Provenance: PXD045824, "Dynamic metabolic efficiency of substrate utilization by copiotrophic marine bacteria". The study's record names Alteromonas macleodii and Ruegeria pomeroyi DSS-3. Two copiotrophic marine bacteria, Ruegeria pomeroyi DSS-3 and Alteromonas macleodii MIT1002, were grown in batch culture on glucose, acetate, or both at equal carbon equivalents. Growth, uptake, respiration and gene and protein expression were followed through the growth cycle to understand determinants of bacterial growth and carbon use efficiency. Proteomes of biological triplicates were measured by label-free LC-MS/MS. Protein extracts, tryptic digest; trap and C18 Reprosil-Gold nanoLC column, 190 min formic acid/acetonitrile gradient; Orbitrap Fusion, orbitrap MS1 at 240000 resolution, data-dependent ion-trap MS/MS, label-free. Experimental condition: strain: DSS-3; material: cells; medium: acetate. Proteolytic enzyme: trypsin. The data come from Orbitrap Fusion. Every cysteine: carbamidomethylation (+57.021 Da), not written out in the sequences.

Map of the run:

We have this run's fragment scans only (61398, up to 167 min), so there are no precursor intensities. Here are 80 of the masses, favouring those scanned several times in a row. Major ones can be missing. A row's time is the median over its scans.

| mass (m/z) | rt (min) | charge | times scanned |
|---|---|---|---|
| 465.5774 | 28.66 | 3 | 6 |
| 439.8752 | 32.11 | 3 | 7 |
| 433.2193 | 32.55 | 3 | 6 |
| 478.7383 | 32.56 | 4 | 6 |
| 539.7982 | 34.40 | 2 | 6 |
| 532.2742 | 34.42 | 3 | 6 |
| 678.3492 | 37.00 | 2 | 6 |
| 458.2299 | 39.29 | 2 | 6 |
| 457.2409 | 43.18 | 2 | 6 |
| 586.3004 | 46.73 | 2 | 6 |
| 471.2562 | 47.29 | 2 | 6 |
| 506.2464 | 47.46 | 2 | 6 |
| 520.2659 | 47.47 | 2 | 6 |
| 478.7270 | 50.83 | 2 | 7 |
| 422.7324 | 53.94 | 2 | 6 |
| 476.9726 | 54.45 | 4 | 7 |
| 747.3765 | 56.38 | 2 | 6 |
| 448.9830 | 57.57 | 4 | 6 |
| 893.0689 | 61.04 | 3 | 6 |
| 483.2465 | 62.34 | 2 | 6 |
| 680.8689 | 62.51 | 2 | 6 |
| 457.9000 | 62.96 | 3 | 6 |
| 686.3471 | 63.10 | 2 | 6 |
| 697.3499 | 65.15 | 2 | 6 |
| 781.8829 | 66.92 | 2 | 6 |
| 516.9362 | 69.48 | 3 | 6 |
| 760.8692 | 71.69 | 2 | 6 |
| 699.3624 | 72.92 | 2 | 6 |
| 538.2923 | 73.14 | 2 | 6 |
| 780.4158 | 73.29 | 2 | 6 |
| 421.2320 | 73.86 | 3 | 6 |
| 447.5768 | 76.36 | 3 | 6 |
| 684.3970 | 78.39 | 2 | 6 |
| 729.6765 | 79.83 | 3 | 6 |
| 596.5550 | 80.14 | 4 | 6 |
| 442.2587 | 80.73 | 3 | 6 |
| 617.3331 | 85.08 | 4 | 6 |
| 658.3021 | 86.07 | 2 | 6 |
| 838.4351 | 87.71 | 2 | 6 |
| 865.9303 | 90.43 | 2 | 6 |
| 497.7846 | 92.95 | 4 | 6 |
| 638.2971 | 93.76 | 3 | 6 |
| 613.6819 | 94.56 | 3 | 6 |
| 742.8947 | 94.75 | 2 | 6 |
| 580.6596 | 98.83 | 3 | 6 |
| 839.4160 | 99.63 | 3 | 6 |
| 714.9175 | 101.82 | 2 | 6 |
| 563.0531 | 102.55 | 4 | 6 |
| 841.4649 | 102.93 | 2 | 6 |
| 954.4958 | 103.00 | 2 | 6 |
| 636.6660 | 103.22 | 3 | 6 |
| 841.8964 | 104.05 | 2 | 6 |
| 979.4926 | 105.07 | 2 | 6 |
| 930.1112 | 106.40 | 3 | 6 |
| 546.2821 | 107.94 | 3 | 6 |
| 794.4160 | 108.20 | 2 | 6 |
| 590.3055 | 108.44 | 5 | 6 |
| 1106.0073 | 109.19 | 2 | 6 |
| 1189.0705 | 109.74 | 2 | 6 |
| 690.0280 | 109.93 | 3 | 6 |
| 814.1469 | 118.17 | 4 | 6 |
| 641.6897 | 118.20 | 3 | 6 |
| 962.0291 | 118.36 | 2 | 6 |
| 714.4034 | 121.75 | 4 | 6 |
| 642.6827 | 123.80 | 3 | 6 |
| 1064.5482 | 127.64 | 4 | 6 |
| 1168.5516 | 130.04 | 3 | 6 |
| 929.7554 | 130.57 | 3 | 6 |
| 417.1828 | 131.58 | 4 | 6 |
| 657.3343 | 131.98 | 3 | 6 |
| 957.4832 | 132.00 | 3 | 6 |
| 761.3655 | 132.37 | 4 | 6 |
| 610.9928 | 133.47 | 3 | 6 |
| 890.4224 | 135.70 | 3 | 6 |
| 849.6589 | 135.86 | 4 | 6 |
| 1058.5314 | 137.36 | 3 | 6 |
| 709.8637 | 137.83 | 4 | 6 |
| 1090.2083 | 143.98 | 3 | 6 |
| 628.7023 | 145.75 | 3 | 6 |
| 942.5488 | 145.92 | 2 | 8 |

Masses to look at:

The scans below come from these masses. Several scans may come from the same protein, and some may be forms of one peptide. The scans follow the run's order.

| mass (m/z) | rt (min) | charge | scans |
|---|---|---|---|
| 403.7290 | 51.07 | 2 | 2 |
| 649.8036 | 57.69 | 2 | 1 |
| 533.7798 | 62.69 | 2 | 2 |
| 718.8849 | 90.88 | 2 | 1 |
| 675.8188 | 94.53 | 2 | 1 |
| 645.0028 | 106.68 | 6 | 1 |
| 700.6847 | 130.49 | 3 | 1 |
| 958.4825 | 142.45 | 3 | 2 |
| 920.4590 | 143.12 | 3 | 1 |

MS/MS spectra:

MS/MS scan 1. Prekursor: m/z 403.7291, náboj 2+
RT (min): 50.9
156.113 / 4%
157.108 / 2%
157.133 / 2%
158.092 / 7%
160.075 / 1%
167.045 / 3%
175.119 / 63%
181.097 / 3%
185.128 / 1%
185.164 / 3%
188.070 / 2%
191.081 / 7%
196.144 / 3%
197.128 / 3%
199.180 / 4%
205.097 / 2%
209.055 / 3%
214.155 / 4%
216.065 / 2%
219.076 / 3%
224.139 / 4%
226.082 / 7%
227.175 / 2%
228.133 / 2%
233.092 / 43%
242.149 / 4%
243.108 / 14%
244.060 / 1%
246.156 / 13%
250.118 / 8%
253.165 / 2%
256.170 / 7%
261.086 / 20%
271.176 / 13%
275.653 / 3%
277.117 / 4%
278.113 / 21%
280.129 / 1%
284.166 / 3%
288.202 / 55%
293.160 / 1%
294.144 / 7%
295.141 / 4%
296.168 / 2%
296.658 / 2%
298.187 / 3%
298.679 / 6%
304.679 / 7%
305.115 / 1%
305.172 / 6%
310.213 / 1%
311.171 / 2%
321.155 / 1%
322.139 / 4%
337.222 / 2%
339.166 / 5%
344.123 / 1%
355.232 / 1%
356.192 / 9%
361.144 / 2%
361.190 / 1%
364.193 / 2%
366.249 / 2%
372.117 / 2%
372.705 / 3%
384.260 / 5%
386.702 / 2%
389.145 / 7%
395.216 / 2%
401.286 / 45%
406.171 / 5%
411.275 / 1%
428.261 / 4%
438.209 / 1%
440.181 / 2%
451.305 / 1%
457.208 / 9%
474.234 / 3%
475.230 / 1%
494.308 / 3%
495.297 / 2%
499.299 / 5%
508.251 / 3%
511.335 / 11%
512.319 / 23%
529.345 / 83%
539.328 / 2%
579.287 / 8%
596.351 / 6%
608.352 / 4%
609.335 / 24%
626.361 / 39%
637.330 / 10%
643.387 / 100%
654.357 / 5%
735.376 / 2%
Putative peptide: YNAGLLR
Posterior probability: 0.75
Alternatives: none found
Peak labels: y1-H2O+ 157.108 | y1-NH3+ 158.092 | y1+ 175.119 | int LL-CO 199.180 | int LL 227.175 | int AGL 242.149 | int NAG 243.108 | a2+ 250.118 | b2-NH3+ 261.086 | y2-NH3+ 271.176 | b2+ 278.113 | y2+ 288.202 | a3+ 321.155 | int AGLL 355.232 | int NAGL 356.192 | y3-NH3+ 384.260 | b4-NH3+ 389.145 | prec-NH3++ 395.216 | y3+ 401.286 | b4+ 406.171 | y5-NH3+ 512.319 | y5+ 529.345 | y6-NH3+ 626.361 | y6+ 643.387

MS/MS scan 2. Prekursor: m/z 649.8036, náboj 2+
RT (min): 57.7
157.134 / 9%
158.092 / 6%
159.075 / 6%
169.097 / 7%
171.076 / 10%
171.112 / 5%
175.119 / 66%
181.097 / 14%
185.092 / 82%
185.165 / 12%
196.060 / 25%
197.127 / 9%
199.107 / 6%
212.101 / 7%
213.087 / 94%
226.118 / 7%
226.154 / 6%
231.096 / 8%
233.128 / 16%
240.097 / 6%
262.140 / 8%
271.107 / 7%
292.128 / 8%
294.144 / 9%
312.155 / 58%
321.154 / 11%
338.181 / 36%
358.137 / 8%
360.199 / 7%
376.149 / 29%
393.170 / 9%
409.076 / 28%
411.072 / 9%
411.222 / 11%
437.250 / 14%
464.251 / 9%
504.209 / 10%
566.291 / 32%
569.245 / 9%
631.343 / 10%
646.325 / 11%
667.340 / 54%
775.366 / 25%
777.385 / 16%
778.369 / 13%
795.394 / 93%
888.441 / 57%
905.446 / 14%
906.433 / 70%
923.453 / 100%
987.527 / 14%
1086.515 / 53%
Putative peptide: DPYQQTEVYR
Posterior probability: 0.99
Alternatives: none found
Source protein: Lipoprotein, putative (SPO0086, Q5LWP3)
Peak labels: y1-NH3+ 158.092 | y1+ 175.119 | a2+ 185.092 | b2+ 213.087 | int TE 231.096 | int YQ 292.128 | y2-NH3+ 321.154 | y2+ 338.181 | b3-H2O+ 358.137 | b3+ 376.149 | y3+ 437.250 | b4+ 504.209 | y4+ 566.291 | y5+ 667.340 | y6-H2O+ 777.385 | y6-NH3+ 778.369 | y6+ 795.394 | y7-H2O+ 905.446 | y7-NH3+ 906.433 | y7+ 923.453 | y8+ 1086.515

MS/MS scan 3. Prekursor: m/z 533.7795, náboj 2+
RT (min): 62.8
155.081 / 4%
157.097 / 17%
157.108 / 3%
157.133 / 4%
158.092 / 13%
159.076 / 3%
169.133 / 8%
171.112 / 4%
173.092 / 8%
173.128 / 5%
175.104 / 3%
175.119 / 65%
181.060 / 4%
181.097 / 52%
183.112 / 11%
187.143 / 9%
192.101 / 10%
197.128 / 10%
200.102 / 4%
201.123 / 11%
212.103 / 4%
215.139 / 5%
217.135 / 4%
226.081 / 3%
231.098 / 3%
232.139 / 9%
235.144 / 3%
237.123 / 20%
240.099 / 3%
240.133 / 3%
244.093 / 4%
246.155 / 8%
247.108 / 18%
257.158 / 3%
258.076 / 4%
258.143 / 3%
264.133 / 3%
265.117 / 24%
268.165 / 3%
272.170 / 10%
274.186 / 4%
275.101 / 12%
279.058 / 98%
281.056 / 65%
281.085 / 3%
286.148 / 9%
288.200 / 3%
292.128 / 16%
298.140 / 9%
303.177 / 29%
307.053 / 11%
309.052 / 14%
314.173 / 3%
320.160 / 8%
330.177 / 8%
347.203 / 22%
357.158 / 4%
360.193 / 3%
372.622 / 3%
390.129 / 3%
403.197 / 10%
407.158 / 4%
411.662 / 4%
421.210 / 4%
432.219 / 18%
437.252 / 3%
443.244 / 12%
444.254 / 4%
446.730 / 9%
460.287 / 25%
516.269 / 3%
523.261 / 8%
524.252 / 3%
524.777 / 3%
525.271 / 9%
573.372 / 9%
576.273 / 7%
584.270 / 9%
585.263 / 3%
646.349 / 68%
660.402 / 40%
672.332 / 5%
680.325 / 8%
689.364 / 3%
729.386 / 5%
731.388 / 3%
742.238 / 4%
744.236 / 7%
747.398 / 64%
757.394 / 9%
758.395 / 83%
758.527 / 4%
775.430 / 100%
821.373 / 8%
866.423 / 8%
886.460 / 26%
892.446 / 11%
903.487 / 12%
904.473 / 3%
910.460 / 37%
Putative peptide: YQDSLITAR
Posterior probability: 0.99
Alternatives: none found
Source protein: Lipoprotein, putative (SPO0086, Q5LWP3)
Peak labels: y1-H2O+ 157.108 | y1-NH3+ 158.092 | y1+ 175.119 | y2+ 246.155 | a2+ 264.133 | b2-NH3+ 275.101 | b2+ 292.128 | y3-NH3+ 330.177 | y3+ 347.203 | b3-NH3+ 390.129 | b3+ 407.158 | y8-H2O++ 443.244 | y4+ 460.287 | prec-H2O++ 524.777 | y5+ 573.372 | y6+ 660.402 | y7-NH3+ 758.395 | y7+ 775.430 | y8-NH3+ 886.460 | b8+ 892.446 | y8+ 903.487

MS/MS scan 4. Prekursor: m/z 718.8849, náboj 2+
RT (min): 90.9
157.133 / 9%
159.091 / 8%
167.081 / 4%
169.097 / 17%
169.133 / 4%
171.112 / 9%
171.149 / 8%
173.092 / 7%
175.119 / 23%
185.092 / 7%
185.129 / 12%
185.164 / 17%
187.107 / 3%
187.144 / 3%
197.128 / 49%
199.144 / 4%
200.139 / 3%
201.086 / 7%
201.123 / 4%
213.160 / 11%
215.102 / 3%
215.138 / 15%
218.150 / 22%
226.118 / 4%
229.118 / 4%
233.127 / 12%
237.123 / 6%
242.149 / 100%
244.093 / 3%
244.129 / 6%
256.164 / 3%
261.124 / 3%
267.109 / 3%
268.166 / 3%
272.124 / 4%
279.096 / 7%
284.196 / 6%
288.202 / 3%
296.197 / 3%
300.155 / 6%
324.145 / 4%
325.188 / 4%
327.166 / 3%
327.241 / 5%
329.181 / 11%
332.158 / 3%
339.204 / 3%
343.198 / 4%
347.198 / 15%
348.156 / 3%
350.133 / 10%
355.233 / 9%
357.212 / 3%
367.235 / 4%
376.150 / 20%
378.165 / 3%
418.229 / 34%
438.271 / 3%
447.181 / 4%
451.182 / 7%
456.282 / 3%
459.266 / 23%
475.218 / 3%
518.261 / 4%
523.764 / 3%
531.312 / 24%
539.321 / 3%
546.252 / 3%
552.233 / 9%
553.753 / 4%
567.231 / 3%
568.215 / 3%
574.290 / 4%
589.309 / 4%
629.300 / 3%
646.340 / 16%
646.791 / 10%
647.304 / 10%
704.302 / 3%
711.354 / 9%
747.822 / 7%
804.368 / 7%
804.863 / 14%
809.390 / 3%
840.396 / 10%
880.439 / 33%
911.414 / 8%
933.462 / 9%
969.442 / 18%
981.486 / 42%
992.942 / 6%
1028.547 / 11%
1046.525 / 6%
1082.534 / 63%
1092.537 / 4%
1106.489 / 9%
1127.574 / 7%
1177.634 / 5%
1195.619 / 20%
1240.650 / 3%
Putative peptide: AAVLTTYADIAEAK
Posterior probability: 0.99
Alternatives: none found
Source protein: Lipoprotein, putative (SPO0086, Q5LWP3)
Peak labels: int IA-CO 157.133 | int AV 171.112 | int AE-CO 173.092 | int IA 185.129 | int VL-CO 185.164 | int LT-CO 187.144 | int LT-H2O 197.128 | y2-H2O+ 200.139 | int AE 201.086 | y2-NH3+ 201.123 | int VL 213.160 | int LT 215.138 | y2+ 218.150 | int DI 229.118 | b3+ 242.149 | int AEA 272.124 | int AVL 284.196 | int ADI 300.155 | a4+ 327.241 | y3-H2O+ 329.181 | int YAD 350.133 | b4+ 355.233 | y4+ 418.229 | b5-H2O+ 438.271 | int TYAD 451.182 | b5+ 456.282 | y5+ 531.312 | b6-H2O+ 539.321 | y11-H2O++ 589.309 | y6+ 646.340 | y8+ 880.439 | y9+ 981.486 | y10+ 1082.534 | y11+ 1195.619

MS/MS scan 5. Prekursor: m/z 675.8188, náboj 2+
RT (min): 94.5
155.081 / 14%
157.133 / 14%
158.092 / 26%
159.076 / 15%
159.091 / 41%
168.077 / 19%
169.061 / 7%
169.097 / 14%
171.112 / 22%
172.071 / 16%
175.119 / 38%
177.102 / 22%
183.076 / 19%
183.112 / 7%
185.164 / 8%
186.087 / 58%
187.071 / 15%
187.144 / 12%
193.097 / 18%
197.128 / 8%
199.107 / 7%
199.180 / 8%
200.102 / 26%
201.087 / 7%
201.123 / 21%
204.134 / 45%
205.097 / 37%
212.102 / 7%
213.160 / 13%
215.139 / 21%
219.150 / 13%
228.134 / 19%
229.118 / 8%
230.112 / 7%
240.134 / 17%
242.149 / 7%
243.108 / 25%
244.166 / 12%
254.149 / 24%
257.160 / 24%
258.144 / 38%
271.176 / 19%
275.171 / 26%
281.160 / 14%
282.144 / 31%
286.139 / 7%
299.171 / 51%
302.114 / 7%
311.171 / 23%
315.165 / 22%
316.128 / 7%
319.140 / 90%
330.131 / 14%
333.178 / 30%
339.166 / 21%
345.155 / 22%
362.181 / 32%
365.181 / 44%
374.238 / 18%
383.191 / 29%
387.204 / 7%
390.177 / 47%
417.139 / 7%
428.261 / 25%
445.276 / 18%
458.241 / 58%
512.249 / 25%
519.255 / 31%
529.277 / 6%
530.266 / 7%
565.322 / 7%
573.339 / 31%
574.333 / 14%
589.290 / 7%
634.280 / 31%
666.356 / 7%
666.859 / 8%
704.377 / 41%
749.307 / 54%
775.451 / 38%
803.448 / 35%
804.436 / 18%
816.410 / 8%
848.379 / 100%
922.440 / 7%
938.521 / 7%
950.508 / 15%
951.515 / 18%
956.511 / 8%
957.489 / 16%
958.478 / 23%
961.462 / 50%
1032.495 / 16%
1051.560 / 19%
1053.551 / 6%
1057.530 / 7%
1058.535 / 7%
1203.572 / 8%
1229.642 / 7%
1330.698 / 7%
Putative peptide: FGNAIVDDWEGK
Posterior probability: 0.99
Alternatives: none found
Source protein: Lipoprotein, putative (SPO0086, Q5LWP3)
Peak labels: Imm-W 159.091 | a2+ 177.102 | y2+ 204.134 | b2+ 205.097 | int GNA 243.108 | b3-NH3+ 302.114 | y3-H2O+ 315.165 | b3+ 319.140 | int VDD 330.131 | y3+ 333.178 | a4+ 362.181 | b4+ 390.177 | int DDW 417.139 | y4+ 519.255 | y5+ 634.280 | y6+ 749.307 | y7+ 848.379 | y8+ 961.462 | y9+ 1032.495 | y11+ 1203.572
Probable second peptide in the scan: QGLTFVMGAAVQK, charge 2, m/z 675.36; its peaks: b2+ 186.087 | y2+ 275.171 | b3+ 299.171 | y3+ 374.238 | y4+ 445.276 | y7+ 704.377 | y8+ 803.448 | y9+ 950.508 | y10+ 1051.560

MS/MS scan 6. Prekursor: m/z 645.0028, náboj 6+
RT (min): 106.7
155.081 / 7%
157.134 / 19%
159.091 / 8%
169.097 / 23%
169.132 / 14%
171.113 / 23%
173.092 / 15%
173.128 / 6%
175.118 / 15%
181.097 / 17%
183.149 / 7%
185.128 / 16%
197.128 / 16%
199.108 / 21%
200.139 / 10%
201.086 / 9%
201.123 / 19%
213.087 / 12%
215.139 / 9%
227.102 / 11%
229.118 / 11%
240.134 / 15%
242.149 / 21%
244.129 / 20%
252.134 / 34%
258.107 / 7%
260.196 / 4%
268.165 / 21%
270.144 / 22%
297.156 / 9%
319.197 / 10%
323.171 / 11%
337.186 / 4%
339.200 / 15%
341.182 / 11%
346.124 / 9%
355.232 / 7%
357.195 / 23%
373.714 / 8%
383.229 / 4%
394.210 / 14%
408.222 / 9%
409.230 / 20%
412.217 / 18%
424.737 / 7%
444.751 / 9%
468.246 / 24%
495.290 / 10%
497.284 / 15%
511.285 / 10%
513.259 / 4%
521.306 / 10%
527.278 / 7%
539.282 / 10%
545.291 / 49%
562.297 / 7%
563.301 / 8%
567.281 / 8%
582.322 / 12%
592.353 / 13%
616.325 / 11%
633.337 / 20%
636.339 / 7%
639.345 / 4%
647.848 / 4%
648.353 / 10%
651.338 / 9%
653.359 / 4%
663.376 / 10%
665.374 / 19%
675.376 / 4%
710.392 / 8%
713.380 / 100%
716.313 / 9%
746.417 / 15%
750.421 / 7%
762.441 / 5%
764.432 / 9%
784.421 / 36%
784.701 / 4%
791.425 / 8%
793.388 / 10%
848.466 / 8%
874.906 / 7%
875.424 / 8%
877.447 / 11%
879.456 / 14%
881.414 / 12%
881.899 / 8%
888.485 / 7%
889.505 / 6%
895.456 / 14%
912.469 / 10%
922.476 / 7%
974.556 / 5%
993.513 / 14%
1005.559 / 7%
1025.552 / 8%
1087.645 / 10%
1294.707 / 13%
Putative peptide: not identified

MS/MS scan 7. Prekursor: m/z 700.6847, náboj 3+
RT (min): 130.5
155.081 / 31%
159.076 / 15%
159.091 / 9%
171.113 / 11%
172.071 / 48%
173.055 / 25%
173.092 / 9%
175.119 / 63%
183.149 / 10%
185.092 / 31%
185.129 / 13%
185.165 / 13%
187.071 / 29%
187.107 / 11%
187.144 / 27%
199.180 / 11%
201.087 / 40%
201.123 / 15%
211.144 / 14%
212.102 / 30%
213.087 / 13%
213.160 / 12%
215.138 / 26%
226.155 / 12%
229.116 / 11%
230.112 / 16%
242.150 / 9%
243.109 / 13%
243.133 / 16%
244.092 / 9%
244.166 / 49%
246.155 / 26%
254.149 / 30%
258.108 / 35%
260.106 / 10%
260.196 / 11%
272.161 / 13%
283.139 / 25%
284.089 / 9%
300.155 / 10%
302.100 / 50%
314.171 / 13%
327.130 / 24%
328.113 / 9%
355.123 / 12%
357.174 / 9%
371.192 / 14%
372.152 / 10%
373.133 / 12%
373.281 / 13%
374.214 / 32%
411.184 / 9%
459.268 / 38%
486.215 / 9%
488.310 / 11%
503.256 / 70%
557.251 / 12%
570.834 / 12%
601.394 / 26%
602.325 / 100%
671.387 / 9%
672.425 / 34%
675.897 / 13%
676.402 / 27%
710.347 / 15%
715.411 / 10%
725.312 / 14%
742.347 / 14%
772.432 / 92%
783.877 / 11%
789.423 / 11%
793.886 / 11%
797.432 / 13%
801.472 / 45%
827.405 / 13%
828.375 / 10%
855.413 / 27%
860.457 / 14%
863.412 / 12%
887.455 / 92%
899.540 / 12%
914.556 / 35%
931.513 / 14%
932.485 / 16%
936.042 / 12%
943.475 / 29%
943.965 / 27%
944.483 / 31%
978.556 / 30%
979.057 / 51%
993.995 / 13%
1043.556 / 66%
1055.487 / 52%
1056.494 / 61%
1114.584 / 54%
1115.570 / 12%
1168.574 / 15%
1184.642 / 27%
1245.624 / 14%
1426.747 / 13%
Putative peptide: GNAEGEALIMAGVDGLVEQAR
Posterior probability: 0.99
Alternatives: none found
Source protein: Lipoprotein, putative (SPO0086, Q5LWP3)
Peak labels: b2+ 172.071 | y1+ 175.119 | b3+ 243.109 | y2+ 246.155 | int AEG 258.108 | int MAG 260.106 | int EAL 314.171 | b4-NH3+ 355.123 | int VEQ 357.174 | int GEAL 371.192 | b4+ 372.152 | y3+ 374.214 | y4+ 503.256 | y5+ 602.325 | y6+ 715.411 | b8-NH3+ 725.312 | y7+ 772.432 | b9+ 855.413 | y8+ 887.455 | y10+ 1043.556 | y11+ 1114.584 | y12+ 1245.624
Probable second peptide in the scan: AASALTRPYPGVIEALDLLK, charge 3, m/z 700.07; its peaks: b3+ 230.112 | y2+ 260.196 | y3+ 373.281 | y4+ 488.310 | y5+ 601.394 | b7+ 671.387 | y6+ 672.425 | y7+ 801.472 | y8+ 914.556 | b12+ 1184.642

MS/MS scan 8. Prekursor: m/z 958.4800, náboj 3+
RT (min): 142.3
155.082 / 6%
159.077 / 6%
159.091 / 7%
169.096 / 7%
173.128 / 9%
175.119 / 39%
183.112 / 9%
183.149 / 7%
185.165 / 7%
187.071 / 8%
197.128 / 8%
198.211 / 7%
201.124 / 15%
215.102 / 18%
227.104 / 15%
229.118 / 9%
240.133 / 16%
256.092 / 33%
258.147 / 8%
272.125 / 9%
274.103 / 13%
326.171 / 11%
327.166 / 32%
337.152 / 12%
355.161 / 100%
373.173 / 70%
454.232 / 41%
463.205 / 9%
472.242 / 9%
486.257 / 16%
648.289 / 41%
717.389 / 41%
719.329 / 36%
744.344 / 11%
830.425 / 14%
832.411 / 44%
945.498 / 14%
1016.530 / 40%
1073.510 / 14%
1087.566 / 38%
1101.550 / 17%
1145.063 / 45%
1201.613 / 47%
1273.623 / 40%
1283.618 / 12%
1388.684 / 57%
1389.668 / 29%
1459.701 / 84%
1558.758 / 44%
Putative peptide: VDGTVISGASLSDLVADADAALDAEVKDR
Posterior probability: 0.99
Alternatives: none found
Source protein: Lipoprotein, putative (SPO0086, Q5LWP3)
Peak labels: int GT 159.077 | int TV-CO 173.128 | y1+ 175.119 | int TV-H2O 183.112 | int AD 187.071 | int TV 201.124 | b2+ 215.102 | int DL 229.118 | int DGT-H2O 256.092 | b3+ 272.125 | int DGT 274.103 | b4-H2O+ 355.161 | b4+ 373.173 | b5-H2O+ 454.232 | b5+ 472.242 | y6+ 717.389 | y7+ 832.411 | y8+ 945.498 | y9+ 1016.530 | b12+ 1087.566 | y22++ 1101.550 | y23++ 1145.063 | y24++ 1201.613 | y12+ 1273.623 | y13+ 1388.684 | y14+ 1459.701 | y15+ 1558.758

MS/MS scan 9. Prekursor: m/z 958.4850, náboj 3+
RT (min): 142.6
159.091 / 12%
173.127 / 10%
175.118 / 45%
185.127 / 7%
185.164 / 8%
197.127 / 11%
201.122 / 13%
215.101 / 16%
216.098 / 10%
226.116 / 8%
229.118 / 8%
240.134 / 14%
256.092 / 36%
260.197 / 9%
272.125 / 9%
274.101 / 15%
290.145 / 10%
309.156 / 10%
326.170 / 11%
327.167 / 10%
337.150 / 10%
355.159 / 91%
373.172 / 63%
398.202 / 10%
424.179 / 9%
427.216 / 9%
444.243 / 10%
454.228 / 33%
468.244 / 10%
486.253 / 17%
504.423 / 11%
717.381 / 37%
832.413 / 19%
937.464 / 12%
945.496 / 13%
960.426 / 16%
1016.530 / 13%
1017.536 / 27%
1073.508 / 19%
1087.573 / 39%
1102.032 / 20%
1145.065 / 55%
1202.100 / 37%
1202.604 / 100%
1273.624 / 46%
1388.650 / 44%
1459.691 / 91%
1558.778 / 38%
The same precursor as scan 8 and at about the same time. The peaks in common include scan 8's y6+, y7+, y8+, y9+, y12+, y14+, y15+ and y23++.
Putative peptide: VDGTVISGASLSDLVADADAALDAEVKDR
Posterior probability: 0.99
Alternatives: none found
Source protein: Lipoprotein, putative (SPO0086, Q5LWP3)
Peak labels: int TV-CO 173.127 | y1+ 175.118 | int AL 185.127 | int TV 201.122 | b2+ 215.101 | int SGA 216.098 | int DL 229.118 | int DGT-H2O 256.092 | b3+ 272.125 | int DGT 274.101 | y2+ 290.145 | b4-H2O+ 355.159 | b4+ 373.172 | b5-H2O+ 454.228 | y6+ 717.381 | y7+ 832.413 | y18++ 937.464 | y8+ 945.496 | y9+ 1016.530 | b12+ 1087.573 | y23++ 1145.065 | b13+ 1202.604 | y12+ 1273.624 | y13+ 1388.650 | y14+ 1459.691 | y15+ 1558.778

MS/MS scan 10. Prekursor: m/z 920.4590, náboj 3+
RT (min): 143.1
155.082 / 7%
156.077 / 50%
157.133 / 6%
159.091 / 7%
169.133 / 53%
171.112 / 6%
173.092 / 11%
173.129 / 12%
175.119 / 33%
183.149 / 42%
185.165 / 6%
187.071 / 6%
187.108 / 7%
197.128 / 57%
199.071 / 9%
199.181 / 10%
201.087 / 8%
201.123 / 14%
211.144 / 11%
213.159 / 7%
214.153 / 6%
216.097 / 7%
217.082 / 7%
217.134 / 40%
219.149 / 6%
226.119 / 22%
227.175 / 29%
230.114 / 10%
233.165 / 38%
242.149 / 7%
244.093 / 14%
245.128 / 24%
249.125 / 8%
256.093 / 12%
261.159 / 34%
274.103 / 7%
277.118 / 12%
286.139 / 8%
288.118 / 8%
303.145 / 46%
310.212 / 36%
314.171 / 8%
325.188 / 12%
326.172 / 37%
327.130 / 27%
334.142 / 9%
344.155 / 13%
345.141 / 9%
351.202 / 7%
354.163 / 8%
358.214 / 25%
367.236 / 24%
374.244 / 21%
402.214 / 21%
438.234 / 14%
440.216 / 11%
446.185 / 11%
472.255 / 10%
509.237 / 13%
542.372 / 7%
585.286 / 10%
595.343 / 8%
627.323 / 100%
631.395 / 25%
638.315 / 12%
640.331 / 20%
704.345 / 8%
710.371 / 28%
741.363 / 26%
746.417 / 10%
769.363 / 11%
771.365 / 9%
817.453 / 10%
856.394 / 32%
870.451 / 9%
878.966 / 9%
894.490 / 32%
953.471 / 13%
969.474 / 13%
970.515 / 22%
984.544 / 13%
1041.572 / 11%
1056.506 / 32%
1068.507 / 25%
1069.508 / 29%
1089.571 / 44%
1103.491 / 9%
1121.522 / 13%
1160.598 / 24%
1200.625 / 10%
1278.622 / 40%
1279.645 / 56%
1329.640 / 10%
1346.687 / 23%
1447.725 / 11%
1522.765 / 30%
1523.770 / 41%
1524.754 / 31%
Putative peptide: LFPVLGLDDIAFEGSESLDNPGAVFH
Posterior probability: 0.90
Alternatives: none found
Source protein: Lipoprotein, putative (SPO0086, Q5LWP3)
Peak labels: y1+ 156.077 | int PGA 226.119 | a2+ 233.165 | int EGS-H2O 256.093 | b2+ 261.159 | int EGS 274.103 | int GLD 286.139 | y2+ 303.145 | int PVL 310.212 | y6++ 314.171 | int PGAV 325.188 | int DNP 327.130 | int FEG 334.142 | b3+ 358.214 | int PVLG 367.236 | y3+ 402.214 | int LDNP 440.216 | int PGAVF 472.255 | int PVLGLD 595.343 | y6+ 627.323 | y7+ 741.363 | y8+ 856.394 | y9+ 969.474 | b9+ 970.515 | y10+ 1056.506
Probable second peptide in the scan: QSQISMTTQDLPFPIDLAMAESGFK, charge 3, m/z 919.11; its peaks: b2+ 216.097 | b3+ 344.155 | y3+ 351.202 | y4+ 438.234 | y6+ 638.315 | y9+ 953.471 | y10+ 1068.507 | y14+ 1522.765

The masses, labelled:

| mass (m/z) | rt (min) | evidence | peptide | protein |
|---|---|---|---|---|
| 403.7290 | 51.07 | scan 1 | YNAGLLR (uncertain) | - |
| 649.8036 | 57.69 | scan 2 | DPYQQTEVYR | Lipoprotein, putative (Q5LWP3) |
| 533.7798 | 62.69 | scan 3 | YQDSLITAR | Lipoprotein, putative (Q5LWP3) |
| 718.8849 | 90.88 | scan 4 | AAVLTTYADIAEAK | Lipoprotein, putative (Q5LWP3) |
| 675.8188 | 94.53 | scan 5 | FGNAIVDDWEGK | Lipoprotein, putative (Q5LWP3) |
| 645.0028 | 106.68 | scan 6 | unassigned | - |
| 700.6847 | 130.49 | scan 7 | GNAEGEALIMAGVDGLVEQAR | Lipoprotein, putative (Q5LWP3) |
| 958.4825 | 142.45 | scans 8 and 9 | VDGTVISGASLSDLVADADAALDAEVKDR | Lipoprotein, putative (Q5LWP3) |
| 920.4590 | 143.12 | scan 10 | LFPVLGLDDIAFEGSESLDNPGAVFH | Lipoprotein, putative (Q5LWP3) |

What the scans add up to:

- Scans 2, 3, 4, 5, 7, 8, 9 and 10: 7 peptides of Lipoprotein, putative (SPO0086, Q5LWP3). These scans cover residues 25-47, 77-98, 314-342, 370-390 and 395-420 of its 420 residues.